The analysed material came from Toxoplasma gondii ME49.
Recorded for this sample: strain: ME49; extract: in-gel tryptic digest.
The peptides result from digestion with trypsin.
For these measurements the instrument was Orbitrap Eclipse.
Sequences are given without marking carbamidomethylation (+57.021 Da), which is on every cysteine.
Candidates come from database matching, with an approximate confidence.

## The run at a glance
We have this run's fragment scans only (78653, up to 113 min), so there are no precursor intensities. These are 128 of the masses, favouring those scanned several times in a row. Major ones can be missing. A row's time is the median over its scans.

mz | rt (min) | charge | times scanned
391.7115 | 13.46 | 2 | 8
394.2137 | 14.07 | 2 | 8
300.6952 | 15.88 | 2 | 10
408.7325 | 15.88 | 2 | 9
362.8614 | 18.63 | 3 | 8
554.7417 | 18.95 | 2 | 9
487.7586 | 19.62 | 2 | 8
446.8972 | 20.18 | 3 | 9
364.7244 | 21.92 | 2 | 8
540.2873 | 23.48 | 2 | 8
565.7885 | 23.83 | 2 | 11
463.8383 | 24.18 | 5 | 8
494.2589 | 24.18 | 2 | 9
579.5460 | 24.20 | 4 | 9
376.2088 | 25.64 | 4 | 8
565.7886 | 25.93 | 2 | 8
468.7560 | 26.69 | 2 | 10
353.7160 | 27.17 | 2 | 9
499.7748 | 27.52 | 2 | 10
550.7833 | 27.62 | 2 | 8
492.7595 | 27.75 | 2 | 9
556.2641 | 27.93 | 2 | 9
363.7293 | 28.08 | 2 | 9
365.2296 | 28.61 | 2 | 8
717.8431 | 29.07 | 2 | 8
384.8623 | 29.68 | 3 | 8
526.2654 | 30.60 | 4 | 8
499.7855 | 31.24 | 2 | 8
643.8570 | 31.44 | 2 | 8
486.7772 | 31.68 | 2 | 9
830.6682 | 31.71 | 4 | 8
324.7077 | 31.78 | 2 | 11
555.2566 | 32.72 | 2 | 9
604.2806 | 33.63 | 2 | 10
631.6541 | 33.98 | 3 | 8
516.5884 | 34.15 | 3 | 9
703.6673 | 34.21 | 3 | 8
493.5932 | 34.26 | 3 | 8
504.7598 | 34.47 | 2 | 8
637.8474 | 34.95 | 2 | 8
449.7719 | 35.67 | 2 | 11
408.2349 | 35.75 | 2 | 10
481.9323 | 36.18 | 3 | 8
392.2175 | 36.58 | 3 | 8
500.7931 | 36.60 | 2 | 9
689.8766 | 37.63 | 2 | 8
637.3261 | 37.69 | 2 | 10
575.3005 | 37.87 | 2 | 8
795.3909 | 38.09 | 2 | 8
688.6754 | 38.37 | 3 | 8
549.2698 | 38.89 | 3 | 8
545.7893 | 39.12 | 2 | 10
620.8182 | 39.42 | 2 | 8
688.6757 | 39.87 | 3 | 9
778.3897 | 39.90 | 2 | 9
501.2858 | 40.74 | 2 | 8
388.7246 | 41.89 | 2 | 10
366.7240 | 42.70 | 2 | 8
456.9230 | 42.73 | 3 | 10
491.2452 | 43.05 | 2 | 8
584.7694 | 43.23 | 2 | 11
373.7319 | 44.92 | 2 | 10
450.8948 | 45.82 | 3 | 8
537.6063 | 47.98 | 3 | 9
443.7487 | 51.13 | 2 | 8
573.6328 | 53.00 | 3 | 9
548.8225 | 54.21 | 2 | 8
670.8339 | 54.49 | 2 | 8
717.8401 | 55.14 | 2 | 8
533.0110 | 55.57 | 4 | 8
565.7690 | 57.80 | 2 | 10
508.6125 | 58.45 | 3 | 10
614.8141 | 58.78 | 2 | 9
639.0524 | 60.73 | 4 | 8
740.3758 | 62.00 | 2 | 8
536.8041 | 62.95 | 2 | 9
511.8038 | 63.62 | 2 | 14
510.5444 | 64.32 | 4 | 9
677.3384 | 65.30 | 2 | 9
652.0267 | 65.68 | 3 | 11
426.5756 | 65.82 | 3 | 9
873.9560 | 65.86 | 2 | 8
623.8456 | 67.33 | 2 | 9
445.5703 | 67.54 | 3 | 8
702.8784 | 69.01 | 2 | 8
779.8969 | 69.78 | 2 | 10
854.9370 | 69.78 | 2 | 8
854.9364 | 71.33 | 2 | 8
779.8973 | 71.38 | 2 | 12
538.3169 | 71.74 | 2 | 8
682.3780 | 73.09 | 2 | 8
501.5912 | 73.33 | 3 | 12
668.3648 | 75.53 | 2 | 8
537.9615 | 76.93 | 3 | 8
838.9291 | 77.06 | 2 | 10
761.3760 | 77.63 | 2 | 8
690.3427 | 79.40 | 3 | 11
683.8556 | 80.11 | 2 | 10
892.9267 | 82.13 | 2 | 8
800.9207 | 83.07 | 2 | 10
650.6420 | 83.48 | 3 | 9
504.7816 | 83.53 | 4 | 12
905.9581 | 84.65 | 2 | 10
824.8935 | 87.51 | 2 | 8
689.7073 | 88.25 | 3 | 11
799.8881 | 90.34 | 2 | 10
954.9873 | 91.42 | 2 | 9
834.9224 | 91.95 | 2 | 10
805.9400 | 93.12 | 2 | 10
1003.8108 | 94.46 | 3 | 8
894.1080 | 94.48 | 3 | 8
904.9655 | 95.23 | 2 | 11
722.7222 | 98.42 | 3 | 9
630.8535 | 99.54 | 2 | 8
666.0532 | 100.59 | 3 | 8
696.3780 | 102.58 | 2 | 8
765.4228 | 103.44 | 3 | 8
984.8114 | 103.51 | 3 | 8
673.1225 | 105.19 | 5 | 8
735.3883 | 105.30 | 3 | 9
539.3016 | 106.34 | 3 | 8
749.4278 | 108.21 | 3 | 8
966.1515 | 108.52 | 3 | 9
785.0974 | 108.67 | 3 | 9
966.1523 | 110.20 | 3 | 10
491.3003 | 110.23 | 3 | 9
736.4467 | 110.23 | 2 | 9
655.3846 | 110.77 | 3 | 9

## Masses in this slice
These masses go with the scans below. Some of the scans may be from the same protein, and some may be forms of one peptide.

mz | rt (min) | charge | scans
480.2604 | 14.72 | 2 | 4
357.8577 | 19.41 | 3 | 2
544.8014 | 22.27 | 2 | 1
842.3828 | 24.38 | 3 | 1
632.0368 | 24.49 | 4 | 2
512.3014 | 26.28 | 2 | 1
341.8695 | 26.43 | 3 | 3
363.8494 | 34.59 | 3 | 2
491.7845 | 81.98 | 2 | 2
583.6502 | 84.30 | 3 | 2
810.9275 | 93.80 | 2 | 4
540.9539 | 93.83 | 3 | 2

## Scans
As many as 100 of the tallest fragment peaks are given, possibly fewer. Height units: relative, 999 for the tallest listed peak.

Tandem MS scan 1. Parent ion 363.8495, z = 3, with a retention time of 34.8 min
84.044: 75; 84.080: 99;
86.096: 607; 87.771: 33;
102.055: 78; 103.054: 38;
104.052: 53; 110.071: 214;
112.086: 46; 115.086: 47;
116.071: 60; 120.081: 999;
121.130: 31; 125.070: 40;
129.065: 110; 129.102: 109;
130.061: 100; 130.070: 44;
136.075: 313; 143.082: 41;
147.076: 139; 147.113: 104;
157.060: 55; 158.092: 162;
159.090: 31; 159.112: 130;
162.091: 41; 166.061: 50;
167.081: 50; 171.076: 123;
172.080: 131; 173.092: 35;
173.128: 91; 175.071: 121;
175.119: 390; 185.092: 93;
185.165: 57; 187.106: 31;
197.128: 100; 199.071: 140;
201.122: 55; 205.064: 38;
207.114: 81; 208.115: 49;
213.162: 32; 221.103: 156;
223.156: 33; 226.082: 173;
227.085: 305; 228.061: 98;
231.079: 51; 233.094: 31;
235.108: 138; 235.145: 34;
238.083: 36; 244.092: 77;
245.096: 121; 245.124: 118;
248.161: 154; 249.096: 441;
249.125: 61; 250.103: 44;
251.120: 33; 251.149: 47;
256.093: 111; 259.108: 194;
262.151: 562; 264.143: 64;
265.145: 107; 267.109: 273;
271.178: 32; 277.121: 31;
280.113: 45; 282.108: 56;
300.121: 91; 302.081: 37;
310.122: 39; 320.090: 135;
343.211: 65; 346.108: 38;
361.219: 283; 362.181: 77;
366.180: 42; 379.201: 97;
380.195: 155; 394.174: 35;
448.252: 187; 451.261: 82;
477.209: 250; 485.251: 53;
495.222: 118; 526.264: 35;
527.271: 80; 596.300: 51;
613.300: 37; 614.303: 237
Assignment: EHLDFSVSR
How sure: 0.99
Source protein: RNA cytidine acetyltransferase (TGME49_218610, S8EUM7)
Fragment ions:
| m/z | ion |
|---|---|
| 175.12 | y1 |
| 262.15 | y2 |
| 361.22 | y3 |
| 448.25 | y4 |
| 267.11 | b2 |
| 380.20 | b3 |
| 495.22 | b4 |
| 158.09 | y1-NH3 |
| 245.12 | y2-NH3 |
| 343.21 | y3-H2O |
| 249.10 | b2-H2O |
| 362.18 | b3-H2O |
| 477.21 | b4-H2O |
| 102.06 | a1 |
| 159.11 | int(SV-CO) |
| 187.11 | int(SV) |
| 207.11 | int(FS-CO) |
| 223.16 | int(HL-CO) |
| 235.11 | int(FS) |
| 251.15 | int(HL) |
| 366.18 | int(HLD) |
| 84.04 | imm(E-H2O) |
| 86.10 | imm(L/I) |
| 110.07 | imm(H) |
| 112.09 | imm(R-NH3) |
| 120.08 | imm(F) |

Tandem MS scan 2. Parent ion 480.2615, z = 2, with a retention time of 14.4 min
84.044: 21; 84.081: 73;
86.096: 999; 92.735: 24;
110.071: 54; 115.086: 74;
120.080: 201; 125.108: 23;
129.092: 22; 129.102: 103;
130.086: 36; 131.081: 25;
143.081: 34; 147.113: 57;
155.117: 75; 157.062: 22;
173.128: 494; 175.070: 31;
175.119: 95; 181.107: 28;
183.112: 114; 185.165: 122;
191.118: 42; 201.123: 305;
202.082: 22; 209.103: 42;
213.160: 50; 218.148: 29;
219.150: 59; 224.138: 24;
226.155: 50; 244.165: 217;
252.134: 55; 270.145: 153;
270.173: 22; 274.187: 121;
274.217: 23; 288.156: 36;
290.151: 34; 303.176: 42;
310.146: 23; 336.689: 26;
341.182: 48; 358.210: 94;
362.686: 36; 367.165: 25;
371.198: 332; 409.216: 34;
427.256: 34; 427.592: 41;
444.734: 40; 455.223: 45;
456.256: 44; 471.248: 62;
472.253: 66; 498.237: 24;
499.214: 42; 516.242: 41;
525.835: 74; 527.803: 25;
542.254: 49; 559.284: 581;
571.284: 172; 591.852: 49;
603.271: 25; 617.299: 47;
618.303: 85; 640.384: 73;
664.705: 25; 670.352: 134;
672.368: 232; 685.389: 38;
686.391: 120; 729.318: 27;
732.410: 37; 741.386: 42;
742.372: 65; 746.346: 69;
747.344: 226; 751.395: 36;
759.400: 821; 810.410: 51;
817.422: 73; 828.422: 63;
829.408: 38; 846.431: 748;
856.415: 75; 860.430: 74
Assignment: LSSLSNNPK
How sure: 0.99
Source protein: RNA cytidine acetyltransferase (TGME49_218610, S8EUM7)
Fragment ions:
| m/z | ion |
|---|---|
| 147.11 | y1 |
| 244.17 | y2 |
| 358.21 | y3 |
| 472.25 | y4 |
| 559.28 | y5 |
| 672.37 | y6 |
| 336.69 | y6++ |
| 759.40 | y7 |
| 846.43 | y8 |
| 201.12 | b2 |
| 288.16 | b3 |
| 129.10 | y1-H2O |
| 130.09 | y1-NH3 |
| 226.16 | y2-H2O |
| 341.18 | y3-NH3 |
| 455.22 | y4-NH3 |
| 542.25 | y5-NH3 |
| 741.39 | y7-H2O |
| 742.37 | y7-NH3 |
| 371.20 | y7-H2O++ |
| 828.42 | y8-H2O |
| 829.41 | y8-NH3 |
| 183.11 | b2-H2O |
| 270.15 | b3-H2O |
| 173.13 | a2 |
| 157.06 | int(SS-H2O) |
| 175.07 | int(SS) |
| 202.08 | int(SN) |
| 84.08 | imm(K-NH3) |
| 86.10 | imm(L/I) |

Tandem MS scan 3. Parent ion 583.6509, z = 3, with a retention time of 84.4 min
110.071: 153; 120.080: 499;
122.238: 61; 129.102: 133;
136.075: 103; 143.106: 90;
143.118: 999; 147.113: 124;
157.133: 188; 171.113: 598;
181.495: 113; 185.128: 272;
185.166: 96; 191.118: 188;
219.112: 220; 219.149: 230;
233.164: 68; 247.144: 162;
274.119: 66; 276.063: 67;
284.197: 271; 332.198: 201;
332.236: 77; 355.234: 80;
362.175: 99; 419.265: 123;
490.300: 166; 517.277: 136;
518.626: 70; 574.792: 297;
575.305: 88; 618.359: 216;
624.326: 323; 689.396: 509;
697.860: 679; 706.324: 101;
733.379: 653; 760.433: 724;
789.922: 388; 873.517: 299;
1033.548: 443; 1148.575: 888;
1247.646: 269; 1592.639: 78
Assignment: AVLAFVDCLAAQASGKK
How sure: 0.99
Source protein: RNA cytidine acetyltransferase (TGME49_218610, S8EUM7)
Fragment ions:
| m/z | ion |
|---|---|
| 147.11 | y1 |
| 419.27 | y4 |
| 490.30 | y5 |
| 618.36 | y6 |
| 689.40 | y7 |
| 760.43 | y8 |
| 873.52 | y9 |
| 1033.55 | y10 |
| 517.28 | y10++ |
| 1148.58 | y11 |
| 574.79 | y11++ |
| 1247.65 | y12 |
| 624.33 | y12++ |
| 697.86 | y13++ |
| 733.38 | y14++ |
| 789.92 | y15++ |
| 171.11 | b2 |
| 284.20 | b3 |
| 355.23 | b4 |
| 129.10 | y1-H2O |
| 143.12 | a2 |
| 157.13 | int(LA-CO) |
| 185.13 | int(LA) |
| 191.12 | int(AF-CO) |
| 219.11 | int(AF) |
| 219.15 | int(FV-CO) |
| 247.14 | int(FV) |
| 332.20 | int(LAF) |
| 362.18 | int(FVD) |
| 120.08 | imm(F) |

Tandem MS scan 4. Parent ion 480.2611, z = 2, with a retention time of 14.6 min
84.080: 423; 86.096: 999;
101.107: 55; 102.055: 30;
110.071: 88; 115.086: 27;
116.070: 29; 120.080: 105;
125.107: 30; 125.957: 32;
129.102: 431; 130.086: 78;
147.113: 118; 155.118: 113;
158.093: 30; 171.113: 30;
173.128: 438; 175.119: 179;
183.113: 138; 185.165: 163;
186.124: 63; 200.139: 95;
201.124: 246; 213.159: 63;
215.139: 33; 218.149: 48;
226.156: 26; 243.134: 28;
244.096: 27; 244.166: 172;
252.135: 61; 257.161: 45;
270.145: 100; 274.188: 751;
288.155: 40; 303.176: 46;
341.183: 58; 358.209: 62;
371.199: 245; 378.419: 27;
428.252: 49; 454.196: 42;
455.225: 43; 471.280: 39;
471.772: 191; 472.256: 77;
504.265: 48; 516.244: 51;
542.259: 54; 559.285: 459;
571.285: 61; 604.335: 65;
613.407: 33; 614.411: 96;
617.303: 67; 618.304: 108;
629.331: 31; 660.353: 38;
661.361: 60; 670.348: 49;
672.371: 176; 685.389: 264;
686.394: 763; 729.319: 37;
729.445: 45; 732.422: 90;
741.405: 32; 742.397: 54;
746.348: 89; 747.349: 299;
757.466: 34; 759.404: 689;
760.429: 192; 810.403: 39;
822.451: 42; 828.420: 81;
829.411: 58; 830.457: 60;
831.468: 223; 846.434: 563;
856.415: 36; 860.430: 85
The same precursor as scan 2 and at about the same time. Recurring here: scan 2's y1, y2, y3, y4, y5, y6, y7 and y8.
Assignment: LSSLSNNPK
How sure: 0.99
Source protein: RNA cytidine acetyltransferase (TGME49_218610, S8EUM7)
Fragment ions:
| m/z | ion |
|---|---|
| 147.11 | y1 |
| 244.17 | y2 |
| 358.21 | y3 |
| 472.26 | y4 |
| 559.29 | y5 |
| 672.37 | y6 |
| 759.40 | y7 |
| 846.43 | y8 |
| 201.12 | b2 |
| 288.16 | b3 |
| 129.10 | y1-H2O |
| 130.09 | y1-NH3 |
| 226.16 | y2-H2O |
| 341.18 | y3-NH3 |
| 455.23 | y4-NH3 |
| 542.26 | y5-NH3 |
| 371.20 | y7-H2O++ |
| 828.42 | y8-H2O |
| 829.41 | y8-NH3 |
| 183.11 | b2-H2O |
| 270.15 | b3-H2O |
| 173.13 | a2 |
| 84.08 | imm(K-NH3) |
| 86.10 | imm(L/I) |
| 101.11 | imm(K) |

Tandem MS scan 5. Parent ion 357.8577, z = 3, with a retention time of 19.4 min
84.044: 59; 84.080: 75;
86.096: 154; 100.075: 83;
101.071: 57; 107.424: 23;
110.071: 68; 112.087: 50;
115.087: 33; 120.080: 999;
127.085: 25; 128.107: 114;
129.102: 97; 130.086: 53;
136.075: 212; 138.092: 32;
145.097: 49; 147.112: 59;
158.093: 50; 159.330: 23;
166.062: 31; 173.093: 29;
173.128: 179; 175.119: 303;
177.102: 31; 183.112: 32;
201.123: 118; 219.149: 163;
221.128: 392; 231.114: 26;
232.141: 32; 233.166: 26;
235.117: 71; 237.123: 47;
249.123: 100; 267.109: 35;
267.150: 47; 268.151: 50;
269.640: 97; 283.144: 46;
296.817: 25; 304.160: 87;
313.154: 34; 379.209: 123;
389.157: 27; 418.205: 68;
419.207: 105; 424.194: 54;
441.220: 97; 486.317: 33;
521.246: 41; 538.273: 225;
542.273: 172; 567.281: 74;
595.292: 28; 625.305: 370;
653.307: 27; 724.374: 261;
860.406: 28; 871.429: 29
Assignment: VTFVSPHER
How sure: 0.99
Source protein: RNA cytidine acetyltransferase (TGME49_218610, S8EUM7)
Fragment ions:
| m/z | ion |
|---|---|
| 175.12 | y1 |
| 304.16 | y2 |
| 441.22 | y3 |
| 538.27 | y4 |
| 269.64 | y4++ |
| 625.31 | y5 |
| 313.15 | y5++ |
| 724.37 | y6 |
| 201.12 | b2 |
| 158.09 | y1-NH3 |
| 424.19 | y3-NH3 |
| 521.25 | y4-NH3 |
| 183.11 | b2-H2O |
| 173.13 | a2 |
| 221.13 | int(TF-CO) |
| 231.11 | int(TF-H2O) |
| 235.12 | int(PH) |
| 249.12 | int(TF) |
| 267.11 | int(HE) |
| 84.04 | imm(E-H2O) |
| 110.07 | imm(H) |
| 112.09 | imm(R-NH3) |
| 120.08 | imm(F) |

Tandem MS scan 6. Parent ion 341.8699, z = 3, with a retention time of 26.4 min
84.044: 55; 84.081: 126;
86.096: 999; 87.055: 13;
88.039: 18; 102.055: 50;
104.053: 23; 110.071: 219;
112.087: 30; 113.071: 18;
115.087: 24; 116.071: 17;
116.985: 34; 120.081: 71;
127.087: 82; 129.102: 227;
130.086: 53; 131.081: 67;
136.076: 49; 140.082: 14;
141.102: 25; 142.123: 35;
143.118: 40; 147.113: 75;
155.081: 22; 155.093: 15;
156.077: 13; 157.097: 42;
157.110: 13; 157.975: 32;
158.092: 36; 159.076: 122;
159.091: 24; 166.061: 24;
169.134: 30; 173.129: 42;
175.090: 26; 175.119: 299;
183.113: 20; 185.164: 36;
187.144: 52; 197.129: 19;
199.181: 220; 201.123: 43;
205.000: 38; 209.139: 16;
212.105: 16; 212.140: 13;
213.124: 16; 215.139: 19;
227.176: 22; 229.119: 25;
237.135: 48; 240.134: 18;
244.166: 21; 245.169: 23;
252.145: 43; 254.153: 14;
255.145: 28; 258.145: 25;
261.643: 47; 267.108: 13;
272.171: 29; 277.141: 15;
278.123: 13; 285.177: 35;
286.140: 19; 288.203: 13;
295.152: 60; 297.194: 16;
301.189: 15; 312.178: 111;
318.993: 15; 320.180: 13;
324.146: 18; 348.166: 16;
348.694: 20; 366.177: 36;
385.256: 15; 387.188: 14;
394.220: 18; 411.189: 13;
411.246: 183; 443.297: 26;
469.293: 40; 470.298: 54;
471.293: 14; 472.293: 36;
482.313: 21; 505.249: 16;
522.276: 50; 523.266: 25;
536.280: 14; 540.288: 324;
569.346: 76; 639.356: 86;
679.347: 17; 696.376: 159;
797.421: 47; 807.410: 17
Assignment: LITGVEVHR
How sure: 0.99
Source protein: RNA cytidine acetyltransferase (TGME49_218610, S8EUM7)
Fragment ions:
| m/z | ion |
|---|---|
| 175.12 | y1 |
| 312.18 | y2 |
| 411.25 | y3 |
| 540.29 | y4 |
| 639.36 | y5 |
| 320.18 | y5++ |
| 696.38 | y6 |
| 348.69 | y6++ |
| 797.42 | y7 |
| 227.18 | b2 |
| 157.11 | y1-H2O |
| 158.09 | y1-NH3 |
| 295.15 | y2-NH3 |
| 394.22 | y3-NH3 |
| 522.28 | y4-H2O |
| 523.27 | y4-NH3 |
| 261.64 | y4-H2O++ |
| 679.35 | y6-NH3 |
| 199.18 | a2 |
| 129.10 | int(GV-CO) |
| 131.08 | int(TG-CO) |
| 157.10 | int(GV) |
| 159.08 | int(TG) |
| 187.14 | int(IT-CO) |
| 197.13 | int(IT-H2O) |
| 201.12 | int(VE-CO) |
| 209.14 | int(VH-CO) |
| 215.14 | int(IT) |
| 229.12 | int(VE) |
| 237.14 | int(VH) |
| 240.13 | int(TGV-H2O) |
| 258.15 | int(TGV) |
| 286.14 | int(GVE) |
| 348.17 | int(EVH-H2O) |
| 366.18 | int(EVH) |
| 387.19 | int(TGVE) |
| 84.04 | imm(E-H2O) |
| 86.10 | imm(L/I) |
| 102.06 | imm(E) |
| 110.07 | imm(H) |
| 112.09 | imm(R-NH3) |

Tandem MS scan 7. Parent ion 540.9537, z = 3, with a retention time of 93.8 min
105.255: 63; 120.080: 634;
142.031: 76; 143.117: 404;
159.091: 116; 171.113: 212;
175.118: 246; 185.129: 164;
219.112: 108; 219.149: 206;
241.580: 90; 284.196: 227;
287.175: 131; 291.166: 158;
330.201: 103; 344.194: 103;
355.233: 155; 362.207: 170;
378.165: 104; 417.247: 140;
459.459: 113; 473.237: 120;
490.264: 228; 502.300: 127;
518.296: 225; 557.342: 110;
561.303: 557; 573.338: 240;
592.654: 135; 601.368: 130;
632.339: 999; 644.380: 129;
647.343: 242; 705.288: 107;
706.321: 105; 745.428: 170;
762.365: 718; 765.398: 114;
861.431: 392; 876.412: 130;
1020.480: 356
Against scan 3, this peptide measures about 128.09 Da lighter. Recurring here: that scan's b2, b3 and b4. Moved by the same mass: that scan's y4 to 291.17 (y3 here), y5 to 362.21 (y4 here), y6 to 490.26 (y5 here), y7 to 561.30 (y6 here), y8 to 632.34 (y7 here).
Assignment: AVLAFVDCLAAQASGK
How sure: 0.99
Source protein: RNA cytidine acetyltransferase (TGME49_218610, S8EUM7)
Fragment ions:
| m/z | ion |
|---|---|
| 291.17 | y3 |
| 362.21 | y4 |
| 490.26 | y5 |
| 561.30 | y6 |
| 632.34 | y7 |
| 745.43 | y8 |
| 1020.48 | y10 |
| 171.11 | b2 |
| 284.20 | b3 |
| 355.23 | b4 |
| 502.30 | b5 |
| 601.37 | b6 |
| 876.41 | b8 |
| 344.19 | y4-H2O |
| 473.24 | y5-NH3 |
| 143.12 | a2 |
| 185.13 | int(LA) |
| 219.11 | int(AF) |
| 120.08 | imm(F) |

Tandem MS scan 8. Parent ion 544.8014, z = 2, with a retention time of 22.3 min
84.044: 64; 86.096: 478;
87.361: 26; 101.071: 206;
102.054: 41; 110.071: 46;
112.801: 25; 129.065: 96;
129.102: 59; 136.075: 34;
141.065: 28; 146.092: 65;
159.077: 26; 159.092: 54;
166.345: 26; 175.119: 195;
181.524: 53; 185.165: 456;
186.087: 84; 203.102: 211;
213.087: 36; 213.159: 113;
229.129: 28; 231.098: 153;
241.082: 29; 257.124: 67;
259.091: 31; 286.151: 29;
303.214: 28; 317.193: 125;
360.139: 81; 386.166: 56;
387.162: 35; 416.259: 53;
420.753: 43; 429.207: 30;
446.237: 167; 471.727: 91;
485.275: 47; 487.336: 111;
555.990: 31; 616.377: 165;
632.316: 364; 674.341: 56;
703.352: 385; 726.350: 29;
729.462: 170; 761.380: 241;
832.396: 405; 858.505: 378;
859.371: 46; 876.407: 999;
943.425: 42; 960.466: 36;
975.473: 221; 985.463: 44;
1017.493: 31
Assignment: TEELEALKR
How sure: 0.99
Source protein: RNA cytidine acetyltransferase (TGME49_218610, S8EUM7)
Fragment ions:
| m/z | ion |
|---|---|
| 175.12 | y1 |
| 303.21 | y2 |
| 487.34 | y4 |
| 616.38 | y5 |
| 729.46 | y6 |
| 858.51 | y7 |
| 231.10 | b2 |
| 360.14 | b3 |
| 420.75 | y7-H2O++ |
| 485.28 | y8-H2O++ |
| 213.09 | b2-H2O |
| 203.10 | a2 |
| 84.04 | imm(E-H2O) |
| 86.10 | imm(L/I) |
| 102.05 | imm(E) |

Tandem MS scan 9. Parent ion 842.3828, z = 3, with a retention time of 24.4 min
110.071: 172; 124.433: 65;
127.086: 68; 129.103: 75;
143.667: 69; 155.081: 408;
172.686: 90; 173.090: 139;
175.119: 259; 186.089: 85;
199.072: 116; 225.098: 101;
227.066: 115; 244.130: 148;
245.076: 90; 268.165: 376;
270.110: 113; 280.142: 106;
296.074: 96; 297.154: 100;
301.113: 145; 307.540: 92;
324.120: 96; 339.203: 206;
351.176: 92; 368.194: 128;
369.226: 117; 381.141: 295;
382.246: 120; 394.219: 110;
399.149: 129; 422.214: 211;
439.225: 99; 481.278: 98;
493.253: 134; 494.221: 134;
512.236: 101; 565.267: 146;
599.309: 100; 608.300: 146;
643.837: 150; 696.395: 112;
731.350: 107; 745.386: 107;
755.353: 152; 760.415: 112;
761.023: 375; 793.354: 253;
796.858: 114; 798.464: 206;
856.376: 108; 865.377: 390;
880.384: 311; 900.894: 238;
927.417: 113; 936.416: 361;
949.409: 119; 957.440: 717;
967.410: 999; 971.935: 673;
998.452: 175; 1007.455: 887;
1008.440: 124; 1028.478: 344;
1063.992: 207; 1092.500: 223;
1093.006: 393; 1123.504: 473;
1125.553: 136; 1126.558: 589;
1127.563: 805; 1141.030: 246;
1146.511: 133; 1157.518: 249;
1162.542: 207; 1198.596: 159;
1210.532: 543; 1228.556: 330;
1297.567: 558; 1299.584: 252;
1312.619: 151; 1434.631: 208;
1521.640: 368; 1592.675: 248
Assignment: EDPGLAAAAHASHSSGVSSSENNSSR
How sure: 0.99
Source protein: RNA cytidine acetyltransferase (TGME49_218610, S8EUM7)
Fragment ions:
| m/z | ion |
|---|---|
| 175.12 | y1 |
| 793.35 | y7 |
| 880.38 | y8 |
| 967.41 | y9 |
| 1123.50 | y11 |
| 1210.53 | y12 |
| 1297.57 | y13 |
| 1434.63 | y14 |
| 1521.64 | y15 |
| 1592.68 | y16 |
| 796.86 | y16++ |
| 865.38 | y17++ |
| 900.89 | y18++ |
| 936.42 | y19++ |
| 971.94 | y20++ |
| 1007.46 | y21++ |
| 1063.99 | y22++ |
| 1092.50 | y23++ |
| 1141.03 | y24++ |
| 761.02 | y24+++ |
| 245.08 | b2 |
| 399.15 | b4 |
| 512.24 | b5 |
| 1228.56 | b13 |
| 949.41 | y9-H2O |
| 856.38 | y17-H2O++ |
| 927.42 | y19-H2O++ |
| 998.45 | y21-H2O++ |
| 227.07 | b2-H2O |
| 324.12 | b3-H2O |
| 381.14 | b4-H2O |
| 494.22 | b5-H2O |
| 565.27 | b6-H2O |
| 127.09 | int(PG-CO) |
| 155.08 | int(PG) |
| 225.10 | int(SH) |
| 244.13 | int(SGV) |
| 268.17 | int(PGL) |
| 270.11 | int(DPG) |
| 280.14 | int(AAH) |
| 339.20 | int(PGLA) |
| 351.18 | int(AAAH) |
| 481.28 | int(PGLAAA) |
| 110.07 | imm(H) |
| 1093.01 | y23++ isotope |

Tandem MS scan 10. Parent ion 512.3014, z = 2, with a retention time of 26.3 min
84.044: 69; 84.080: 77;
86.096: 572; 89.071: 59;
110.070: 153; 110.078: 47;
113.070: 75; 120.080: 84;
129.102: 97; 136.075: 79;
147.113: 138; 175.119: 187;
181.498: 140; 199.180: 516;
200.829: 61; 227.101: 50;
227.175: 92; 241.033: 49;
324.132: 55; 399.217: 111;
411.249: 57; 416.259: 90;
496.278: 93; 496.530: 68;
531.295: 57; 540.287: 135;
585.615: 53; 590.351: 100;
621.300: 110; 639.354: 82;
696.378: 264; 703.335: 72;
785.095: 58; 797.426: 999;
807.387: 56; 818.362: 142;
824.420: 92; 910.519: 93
The same neutral mass as scan 6, at another charge and at about the same time. Shared peaks include scan 6's b2, y1, y3, y4, y5, y6 and y7.
Assignment: LITGVEVHR
How sure: 0.99
Source protein: RNA cytidine acetyltransferase (TGME49_218610, S8EUM7)
Fragment ions:
| m/z | ion |
|---|---|
| 175.12 | y1 |
| 411.25 | y3 |
| 540.29 | y4 |
| 639.35 | y5 |
| 696.38 | y6 |
| 797.43 | y7 |
| 399.22 | y7++ |
| 910.52 | y8 |
| 227.18 | b2 |
| 199.18 | a2 |
| 84.04 | imm(E-H2O) |
| 86.10 | imm(L/I) |
| 110.07 | imm(H) |

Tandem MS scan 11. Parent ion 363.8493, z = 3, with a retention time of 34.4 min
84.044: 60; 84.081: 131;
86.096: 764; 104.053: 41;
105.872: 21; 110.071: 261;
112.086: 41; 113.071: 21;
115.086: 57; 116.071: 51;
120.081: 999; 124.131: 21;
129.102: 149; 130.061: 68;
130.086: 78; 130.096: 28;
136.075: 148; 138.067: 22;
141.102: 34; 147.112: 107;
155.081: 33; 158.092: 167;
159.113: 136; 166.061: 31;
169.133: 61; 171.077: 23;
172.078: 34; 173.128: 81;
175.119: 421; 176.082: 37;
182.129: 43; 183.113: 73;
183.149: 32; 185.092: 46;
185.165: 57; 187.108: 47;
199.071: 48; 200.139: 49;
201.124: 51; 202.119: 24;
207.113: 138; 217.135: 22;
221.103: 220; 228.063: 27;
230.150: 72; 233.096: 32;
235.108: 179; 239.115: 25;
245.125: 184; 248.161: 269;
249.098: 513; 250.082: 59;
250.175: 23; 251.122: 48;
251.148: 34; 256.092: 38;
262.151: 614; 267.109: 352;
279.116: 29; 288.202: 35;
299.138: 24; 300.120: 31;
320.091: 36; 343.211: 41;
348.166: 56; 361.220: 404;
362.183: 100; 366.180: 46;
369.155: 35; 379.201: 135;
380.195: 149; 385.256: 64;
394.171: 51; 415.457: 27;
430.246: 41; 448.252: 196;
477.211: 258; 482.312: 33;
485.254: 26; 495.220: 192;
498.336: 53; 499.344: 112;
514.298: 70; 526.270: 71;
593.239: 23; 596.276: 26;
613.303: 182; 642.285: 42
Same precursor as scan 1 and at about the same time. Shared peaks include scan 1's b2, b3, b4, y1, y2, y3 and y4.
Assignment: EHLDFSVSR
How sure: 0.99
Source protein: RNA cytidine acetyltransferase (TGME49_218610, S8EUM7)
Fragment ions:
| m/z | ion |
|---|---|
| 175.12 | y1 |
| 262.15 | y2 |
| 361.22 | y3 |
| 448.25 | y4 |
| 267.11 | b2 |
| 380.20 | b3 |
| 495.22 | b4 |
| 642.29 | b5 |
| 158.09 | y1-NH3 |
| 245.13 | y2-NH3 |
| 343.21 | y3-H2O |
| 430.25 | y4-H2O |
| 249.10 | b2-H2O |
| 362.18 | b3-H2O |
| 477.21 | b4-H2O |
| 239.12 | a2 |
| 159.11 | int(SV-CO) |
| 187.11 | int(SV) |
| 207.11 | int(FS-CO) |
| 235.11 | int(FS) |
| 251.15 | int(HL) |
| 366.18 | int(HLD) |
| 84.04 | imm(E-H2O) |
| 86.10 | imm(L/I) |
| 110.07 | imm(H) |
| 112.09 | imm(R-NH3) |
| 120.08 | imm(F) |

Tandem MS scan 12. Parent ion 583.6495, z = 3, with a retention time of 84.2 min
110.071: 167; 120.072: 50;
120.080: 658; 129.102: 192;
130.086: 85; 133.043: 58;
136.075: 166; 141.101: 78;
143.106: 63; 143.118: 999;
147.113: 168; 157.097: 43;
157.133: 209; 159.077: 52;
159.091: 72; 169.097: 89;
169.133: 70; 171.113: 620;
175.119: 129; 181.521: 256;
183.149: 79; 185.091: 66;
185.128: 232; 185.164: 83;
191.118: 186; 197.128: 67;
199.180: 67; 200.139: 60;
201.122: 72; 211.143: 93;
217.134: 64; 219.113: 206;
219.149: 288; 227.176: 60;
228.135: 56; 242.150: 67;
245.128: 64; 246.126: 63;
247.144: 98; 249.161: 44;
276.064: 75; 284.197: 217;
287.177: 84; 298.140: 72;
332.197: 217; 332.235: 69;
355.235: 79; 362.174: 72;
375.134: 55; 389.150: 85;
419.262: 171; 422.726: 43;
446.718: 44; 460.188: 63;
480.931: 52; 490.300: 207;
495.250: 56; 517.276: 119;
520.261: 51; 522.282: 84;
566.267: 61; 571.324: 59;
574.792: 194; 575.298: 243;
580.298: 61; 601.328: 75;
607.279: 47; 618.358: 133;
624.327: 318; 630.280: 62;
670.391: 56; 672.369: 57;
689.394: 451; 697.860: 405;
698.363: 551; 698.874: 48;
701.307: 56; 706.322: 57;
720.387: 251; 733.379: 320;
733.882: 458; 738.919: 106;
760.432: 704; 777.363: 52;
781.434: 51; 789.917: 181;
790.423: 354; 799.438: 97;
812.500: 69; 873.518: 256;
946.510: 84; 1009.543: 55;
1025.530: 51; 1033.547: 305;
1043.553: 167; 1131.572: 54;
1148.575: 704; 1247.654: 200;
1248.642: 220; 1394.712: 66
Same precursor as scan 3 and at about the same time. Recurring here: scan 3's y10++, y11, y11++, y12, y12++, y13++, y14++ and y15++.
Assignment: AVLAFVDCLAAQASGKK
How sure: 0.99
Source protein: RNA cytidine acetyltransferase (TGME49_218610, S8EUM7)
Fragment ions:
| m/z | ion |
|---|---|
| 147.11 | y1 |
| 419.26 | y4 |
| 490.30 | y5 |
| 618.36 | y6 |
| 689.39 | y7 |
| 760.43 | y8 |
| 873.52 | y9 |
| 1033.55 | y10 |
| 517.28 | y10++ |
| 1148.58 | y11 |
| 574.79 | y11++ |
| 1247.65 | y12 |
| 624.33 | y12++ |
| 1394.71 | y13 |
| 697.86 | y13++ |
| 733.38 | y14++ |
| 789.92 | y15++ |
| 171.11 | b2 |
| 284.20 | b3 |
| 355.24 | b4 |
| 129.10 | y1-H2O |
| 130.09 | y1-NH3 |
| 601.33 | y6-NH3 |
| 672.37 | y7-NH3 |
| 143.12 | a2 |
| 157.13 | int(LA-CO) |
| 159.08 | int(AS) |
| 185.13 | int(LA) |
| 191.12 | int(AF-CO) |
| 219.11 | int(AF) |
| 219.15 | int(FV-CO) |
| 247.14 | int(FV) |
| 276.06 | int(DC) |
| 332.20 | int(LAF) |
| 362.17 | int(FVD) |
| 375.13 | int(VDC) |
| 389.15 | int(DCL) |
| 460.19 | int(DCLA) |
| 120.08 | imm(F) |
| 133.04 | imm(C(cam)) |
| 575.30 | y11++ isotope |
| 698.36 | y13++ isotope |
| 733.88 | y14++ isotope |
Another precursor seems to contribute: APSPSAPHVFSVLPFEVSSHLK, 4+, precursor 584.07. Ions: b2 169.10, y5 571.32, y6 670.39, y7 799.44, y9 1043.55

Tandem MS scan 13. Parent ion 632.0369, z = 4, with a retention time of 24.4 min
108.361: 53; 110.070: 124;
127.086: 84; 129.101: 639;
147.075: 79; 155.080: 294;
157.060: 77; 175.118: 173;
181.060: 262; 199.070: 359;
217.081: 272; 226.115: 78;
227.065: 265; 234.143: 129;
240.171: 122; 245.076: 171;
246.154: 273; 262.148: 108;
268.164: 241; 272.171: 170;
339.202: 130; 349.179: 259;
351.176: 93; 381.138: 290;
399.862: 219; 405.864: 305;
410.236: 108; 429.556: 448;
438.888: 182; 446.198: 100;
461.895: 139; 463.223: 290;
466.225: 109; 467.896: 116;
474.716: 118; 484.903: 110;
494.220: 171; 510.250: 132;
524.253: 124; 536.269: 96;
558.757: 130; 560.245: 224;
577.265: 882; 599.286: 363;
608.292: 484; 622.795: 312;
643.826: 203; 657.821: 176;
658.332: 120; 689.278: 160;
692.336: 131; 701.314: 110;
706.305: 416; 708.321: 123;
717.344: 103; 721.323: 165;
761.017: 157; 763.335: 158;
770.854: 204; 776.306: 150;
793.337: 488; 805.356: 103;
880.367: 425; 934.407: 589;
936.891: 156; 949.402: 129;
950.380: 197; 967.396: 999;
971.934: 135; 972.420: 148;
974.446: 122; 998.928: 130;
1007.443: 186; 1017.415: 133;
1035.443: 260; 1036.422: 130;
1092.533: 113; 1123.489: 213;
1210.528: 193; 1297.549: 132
Same neutral mass as scan 9, at another charge and at about the same time. Shared peaks include that scan's y8, y9, y11, y12, y13, y20++, y21++ and y24+++.
Assignment: EDPGLAAAAHASHSSGVSSSENNSSR
How sure: 0.99
Source protein: RNA cytidine acetyltransferase (TGME49_218610, S8EUM7)
Fragment ions:
| m/z | ion |
|---|---|
| 175.12 | y1 |
| 262.15 | y2 |
| 349.18 | y3 |
| 463.22 | y4 |
| 577.27 | y5 |
| 706.31 | y6 |
| 793.34 | y7 |
| 880.37 | y8 |
| 967.40 | y9 |
| 1123.49 | y11 |
| 1210.53 | y12 |
| 1297.55 | y13 |
| 971.93 | y20++ |
| 1007.44 | y21++ |
| 761.02 | y24+++ |
| 245.08 | b2 |
| 446.20 | y4-NH3 |
| 689.28 | y6-NH3 |
| 776.31 | y7-NH3 |
| 950.38 | y9-NH3 |
| 998.93 | y21-NH3++ |
| 227.07 | b2-H2O |
| 381.14 | b4-H2O |
| 494.22 | b5-H2O |
| 721.32 | b16-H2O++ |
| 770.85 | b17-H2O++ |
| 217.08 | a2 |
| 127.09 | int(PG-CO) |
| 155.08 | int(PG) |
| 268.16 | int(PGL) |
| 339.20 | int(PGLA) |
| 351.18 | int(AAAH) |
| 410.24 | int(PGLAA) |
| 110.07 | imm(H) |

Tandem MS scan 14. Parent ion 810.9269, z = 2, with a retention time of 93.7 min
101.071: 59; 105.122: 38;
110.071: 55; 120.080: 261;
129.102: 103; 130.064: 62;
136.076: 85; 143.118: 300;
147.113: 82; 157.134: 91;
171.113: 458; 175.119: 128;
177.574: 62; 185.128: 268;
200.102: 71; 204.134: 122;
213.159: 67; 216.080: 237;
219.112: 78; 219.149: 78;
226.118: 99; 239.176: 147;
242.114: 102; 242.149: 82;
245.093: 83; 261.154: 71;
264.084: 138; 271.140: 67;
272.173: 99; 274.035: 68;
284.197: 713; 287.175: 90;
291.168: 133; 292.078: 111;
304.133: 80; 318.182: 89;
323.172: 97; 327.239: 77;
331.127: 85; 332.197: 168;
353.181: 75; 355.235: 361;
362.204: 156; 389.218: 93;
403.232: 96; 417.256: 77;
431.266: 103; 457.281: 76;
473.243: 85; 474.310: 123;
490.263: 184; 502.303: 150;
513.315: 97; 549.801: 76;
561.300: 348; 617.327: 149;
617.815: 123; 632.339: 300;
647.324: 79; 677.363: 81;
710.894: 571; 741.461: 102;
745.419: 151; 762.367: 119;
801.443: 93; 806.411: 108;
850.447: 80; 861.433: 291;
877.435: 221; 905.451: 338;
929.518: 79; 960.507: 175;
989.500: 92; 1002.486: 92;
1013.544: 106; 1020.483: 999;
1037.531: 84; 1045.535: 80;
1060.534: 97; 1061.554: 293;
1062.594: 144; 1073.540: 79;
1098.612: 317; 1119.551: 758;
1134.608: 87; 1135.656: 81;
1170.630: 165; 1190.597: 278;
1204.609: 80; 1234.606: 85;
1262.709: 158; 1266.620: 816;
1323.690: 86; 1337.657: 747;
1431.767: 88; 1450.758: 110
The same neutral mass as scan 7, in a different charge state and at about the same time. Shared peaks include scan 7's b5, y3, y4, y5, y6, y7, y8 and y10.
Assignment: AVLAFVDCLAAQASGK
How sure: 0.99
Source protein: RNA cytidine acetyltransferase (TGME49_218610, S8EUM7)
Fragment ions:
| m/z | ion |
|---|---|
| 147.11 | y1 |
| 204.13 | y2 |
| 291.17 | y3 |
| 362.20 | y4 |
| 490.26 | y5 |
| 561.30 | y6 |
| 632.34 | y7 |
| 745.42 | y8 |
| 905.45 | y9 |
| 1020.48 | y10 |
| 1119.55 | y11 |
| 1266.62 | y12 |
| 1337.66 | y13 |
| 1450.76 | y14 |
| 171.11 | b2 |
| 284.20 | b3 |
| 355.24 | b4 |
| 502.30 | b5 |
| 989.50 | b9 |
| 129.10 | y1-H2O |
| 473.24 | y5-NH3 |
| 143.12 | a2 |
| 327.24 | a4 |
| 474.31 | a5 |
| 200.10 | int(AQ) |
| 213.16 | int(VL) |
| 219.11 | int(AF) |
| 271.14 | int(AAQ) |
| 318.18 | int(AFV) |
| 332.20 | int(LAF) |
| 101.07 | imm(Q) |
| 120.08 | imm(F) |
Another precursor seems to contribute: LAVFETVVDETIER, 2+, precursor 810.93. Ions: y1 175.12, b2 185.13, b4 431.27, y6 762.37, y7 861.43, y8 960.51, y9 1061.55, y10 1190.60, b11 1204.61

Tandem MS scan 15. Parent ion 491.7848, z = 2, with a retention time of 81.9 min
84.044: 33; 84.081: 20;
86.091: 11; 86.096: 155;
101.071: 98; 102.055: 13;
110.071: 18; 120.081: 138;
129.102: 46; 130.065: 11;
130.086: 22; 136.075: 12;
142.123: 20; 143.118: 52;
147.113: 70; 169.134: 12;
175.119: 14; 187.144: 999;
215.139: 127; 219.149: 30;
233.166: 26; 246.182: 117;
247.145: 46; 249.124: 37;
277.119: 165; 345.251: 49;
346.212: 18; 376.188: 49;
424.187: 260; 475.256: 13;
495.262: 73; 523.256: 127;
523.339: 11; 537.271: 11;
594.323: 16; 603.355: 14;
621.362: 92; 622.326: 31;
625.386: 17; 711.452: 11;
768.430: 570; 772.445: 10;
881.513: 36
Assignment: TLFEFVVK
How sure: 0.99
Source protein: RNA cytidine acetyltransferase (TGME49_218610, S8EUM7)
Fragment ions:
| m/z | ion |
|---|---|
| 147.11 | y1 |
| 246.18 | y2 |
| 345.25 | y3 |
| 621.36 | y5 |
| 768.43 | y6 |
| 881.51 | y7 |
| 215.14 | b2 |
| 129.10 | y1-H2O |
| 130.09 | y1-NH3 |
| 603.36 | y5-H2O |
| 187.14 | a2 |
| 219.15 | int(FV-CO) |
| 247.15 | int(FV) |
| 249.12 | int(FE-CO) |
| 277.12 | int(FE) |
| 346.21 | int(FVV) |
| 376.19 | int(EFV) |
| 424.19 | int(FEF) |
| 475.26 | int(EFVV) |
| 523.26 | int(FEFV) |
| 537.27 | int(LFEF) |
| 84.04 | imm(E-H2O) |
| 84.08 | imm(K-NH3) |
| 86.10 | imm(L/I) |
| 102.06 | imm(E) |
| 120.08 | imm(F) |

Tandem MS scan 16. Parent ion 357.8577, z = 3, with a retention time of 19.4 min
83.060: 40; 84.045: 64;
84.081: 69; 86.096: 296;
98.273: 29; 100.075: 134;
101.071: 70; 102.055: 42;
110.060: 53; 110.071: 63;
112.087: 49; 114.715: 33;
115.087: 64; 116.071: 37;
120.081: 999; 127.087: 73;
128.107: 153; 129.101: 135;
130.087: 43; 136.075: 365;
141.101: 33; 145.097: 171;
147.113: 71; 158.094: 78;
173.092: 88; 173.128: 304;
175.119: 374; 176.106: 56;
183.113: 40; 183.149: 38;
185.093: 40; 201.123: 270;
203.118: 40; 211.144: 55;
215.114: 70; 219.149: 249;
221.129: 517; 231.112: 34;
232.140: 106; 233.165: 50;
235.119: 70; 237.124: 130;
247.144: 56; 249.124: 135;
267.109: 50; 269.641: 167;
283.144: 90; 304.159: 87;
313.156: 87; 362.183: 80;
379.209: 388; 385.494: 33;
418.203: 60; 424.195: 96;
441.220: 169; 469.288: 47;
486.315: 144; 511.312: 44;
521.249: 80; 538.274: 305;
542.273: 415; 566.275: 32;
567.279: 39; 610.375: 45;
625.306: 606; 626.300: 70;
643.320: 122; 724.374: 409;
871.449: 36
The same precursor as scan 5 and at about the same time. Recurring here: that scan's y1, y2, y3, y4, y4++, y5, y5++ and y6.
Assignment: VTFVSPHER
How sure: 0.99
Source protein: RNA cytidine acetyltransferase (TGME49_218610, S8EUM7)
Fragment ions:
| m/z | ion |
|---|---|
| 175.12 | y1 |
| 304.16 | y2 |
| 441.22 | y3 |
| 538.27 | y4 |
| 269.64 | y4++ |
| 625.31 | y5 |
| 313.16 | y5++ |
| 724.37 | y6 |
| 871.45 | y7 |
| 201.12 | b2 |
| 158.09 | y1-NH3 |
| 424.20 | y3-NH3 |
| 521.25 | y4-NH3 |
| 183.11 | b2-H2O |
| 173.13 | a2 |
| 185.09 | int(SP) |
| 219.15 | int(FV-CO) |
| 221.13 | int(TF-CO) |
| 231.11 | int(TF-H2O) |
| 235.12 | int(PH) |
| 247.14 | int(FV) |
| 249.12 | int(TF) |
| 267.11 | int(HE) |
| 84.05 | imm(E-H2O) |
| 102.06 | imm(E) |
| 110.07 | imm(H) |
| 112.09 | imm(R-NH3) |
| 120.08 | imm(F) |

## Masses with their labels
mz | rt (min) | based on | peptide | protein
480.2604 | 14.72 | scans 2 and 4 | LSSLSNNPK | RNA cytidine acetyltransferase (S8EUM7)
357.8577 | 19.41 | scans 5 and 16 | VTFVSPHER | RNA cytidine acetyltransferase (S8EUM7)
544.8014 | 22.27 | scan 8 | TEELEALKR | RNA cytidine acetyltransferase (S8EUM7)
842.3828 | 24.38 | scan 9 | EDPGLAAAAHASHSSGVSSSENNSSR | RNA cytidine acetyltransferase (S8EUM7)
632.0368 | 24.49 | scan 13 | EDPGLAAAAHASHSSGVSSSENNSSR | RNA cytidine acetyltransferase (S8EUM7)
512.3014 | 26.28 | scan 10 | LITGVEVHR | RNA cytidine acetyltransferase (S8EUM7)
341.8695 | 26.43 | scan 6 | LITGVEVHR | RNA cytidine acetyltransferase (S8EUM7)
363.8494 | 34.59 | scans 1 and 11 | EHLDFSVSR | RNA cytidine acetyltransferase (S8EUM7)
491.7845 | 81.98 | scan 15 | TLFEFVVK | RNA cytidine acetyltransferase (S8EUM7)
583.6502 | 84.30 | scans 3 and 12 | AVLAFVDCLAAQASGKK | RNA cytidine acetyltransferase (S8EUM7)
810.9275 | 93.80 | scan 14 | AVLAFVDCLAAQASGK | RNA cytidine acetyltransferase (S8EUM7)
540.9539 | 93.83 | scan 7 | AVLAFVDCLAAQASGK | RNA cytidine acetyltransferase (S8EUM7)

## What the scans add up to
- Scans 1, 2, 3, 4, 5, 6, 7, 8, 9, 10, 11, 12, 13, 14, 15 and 16: 9 peptides of RNA cytidine acetyltransferase (TGME49_218610, S8EUM7). These scans cover residues 253-261, 284-300, 370-377, 386-420, 426-434, 440-448 and 508-516 of its 1247 residues.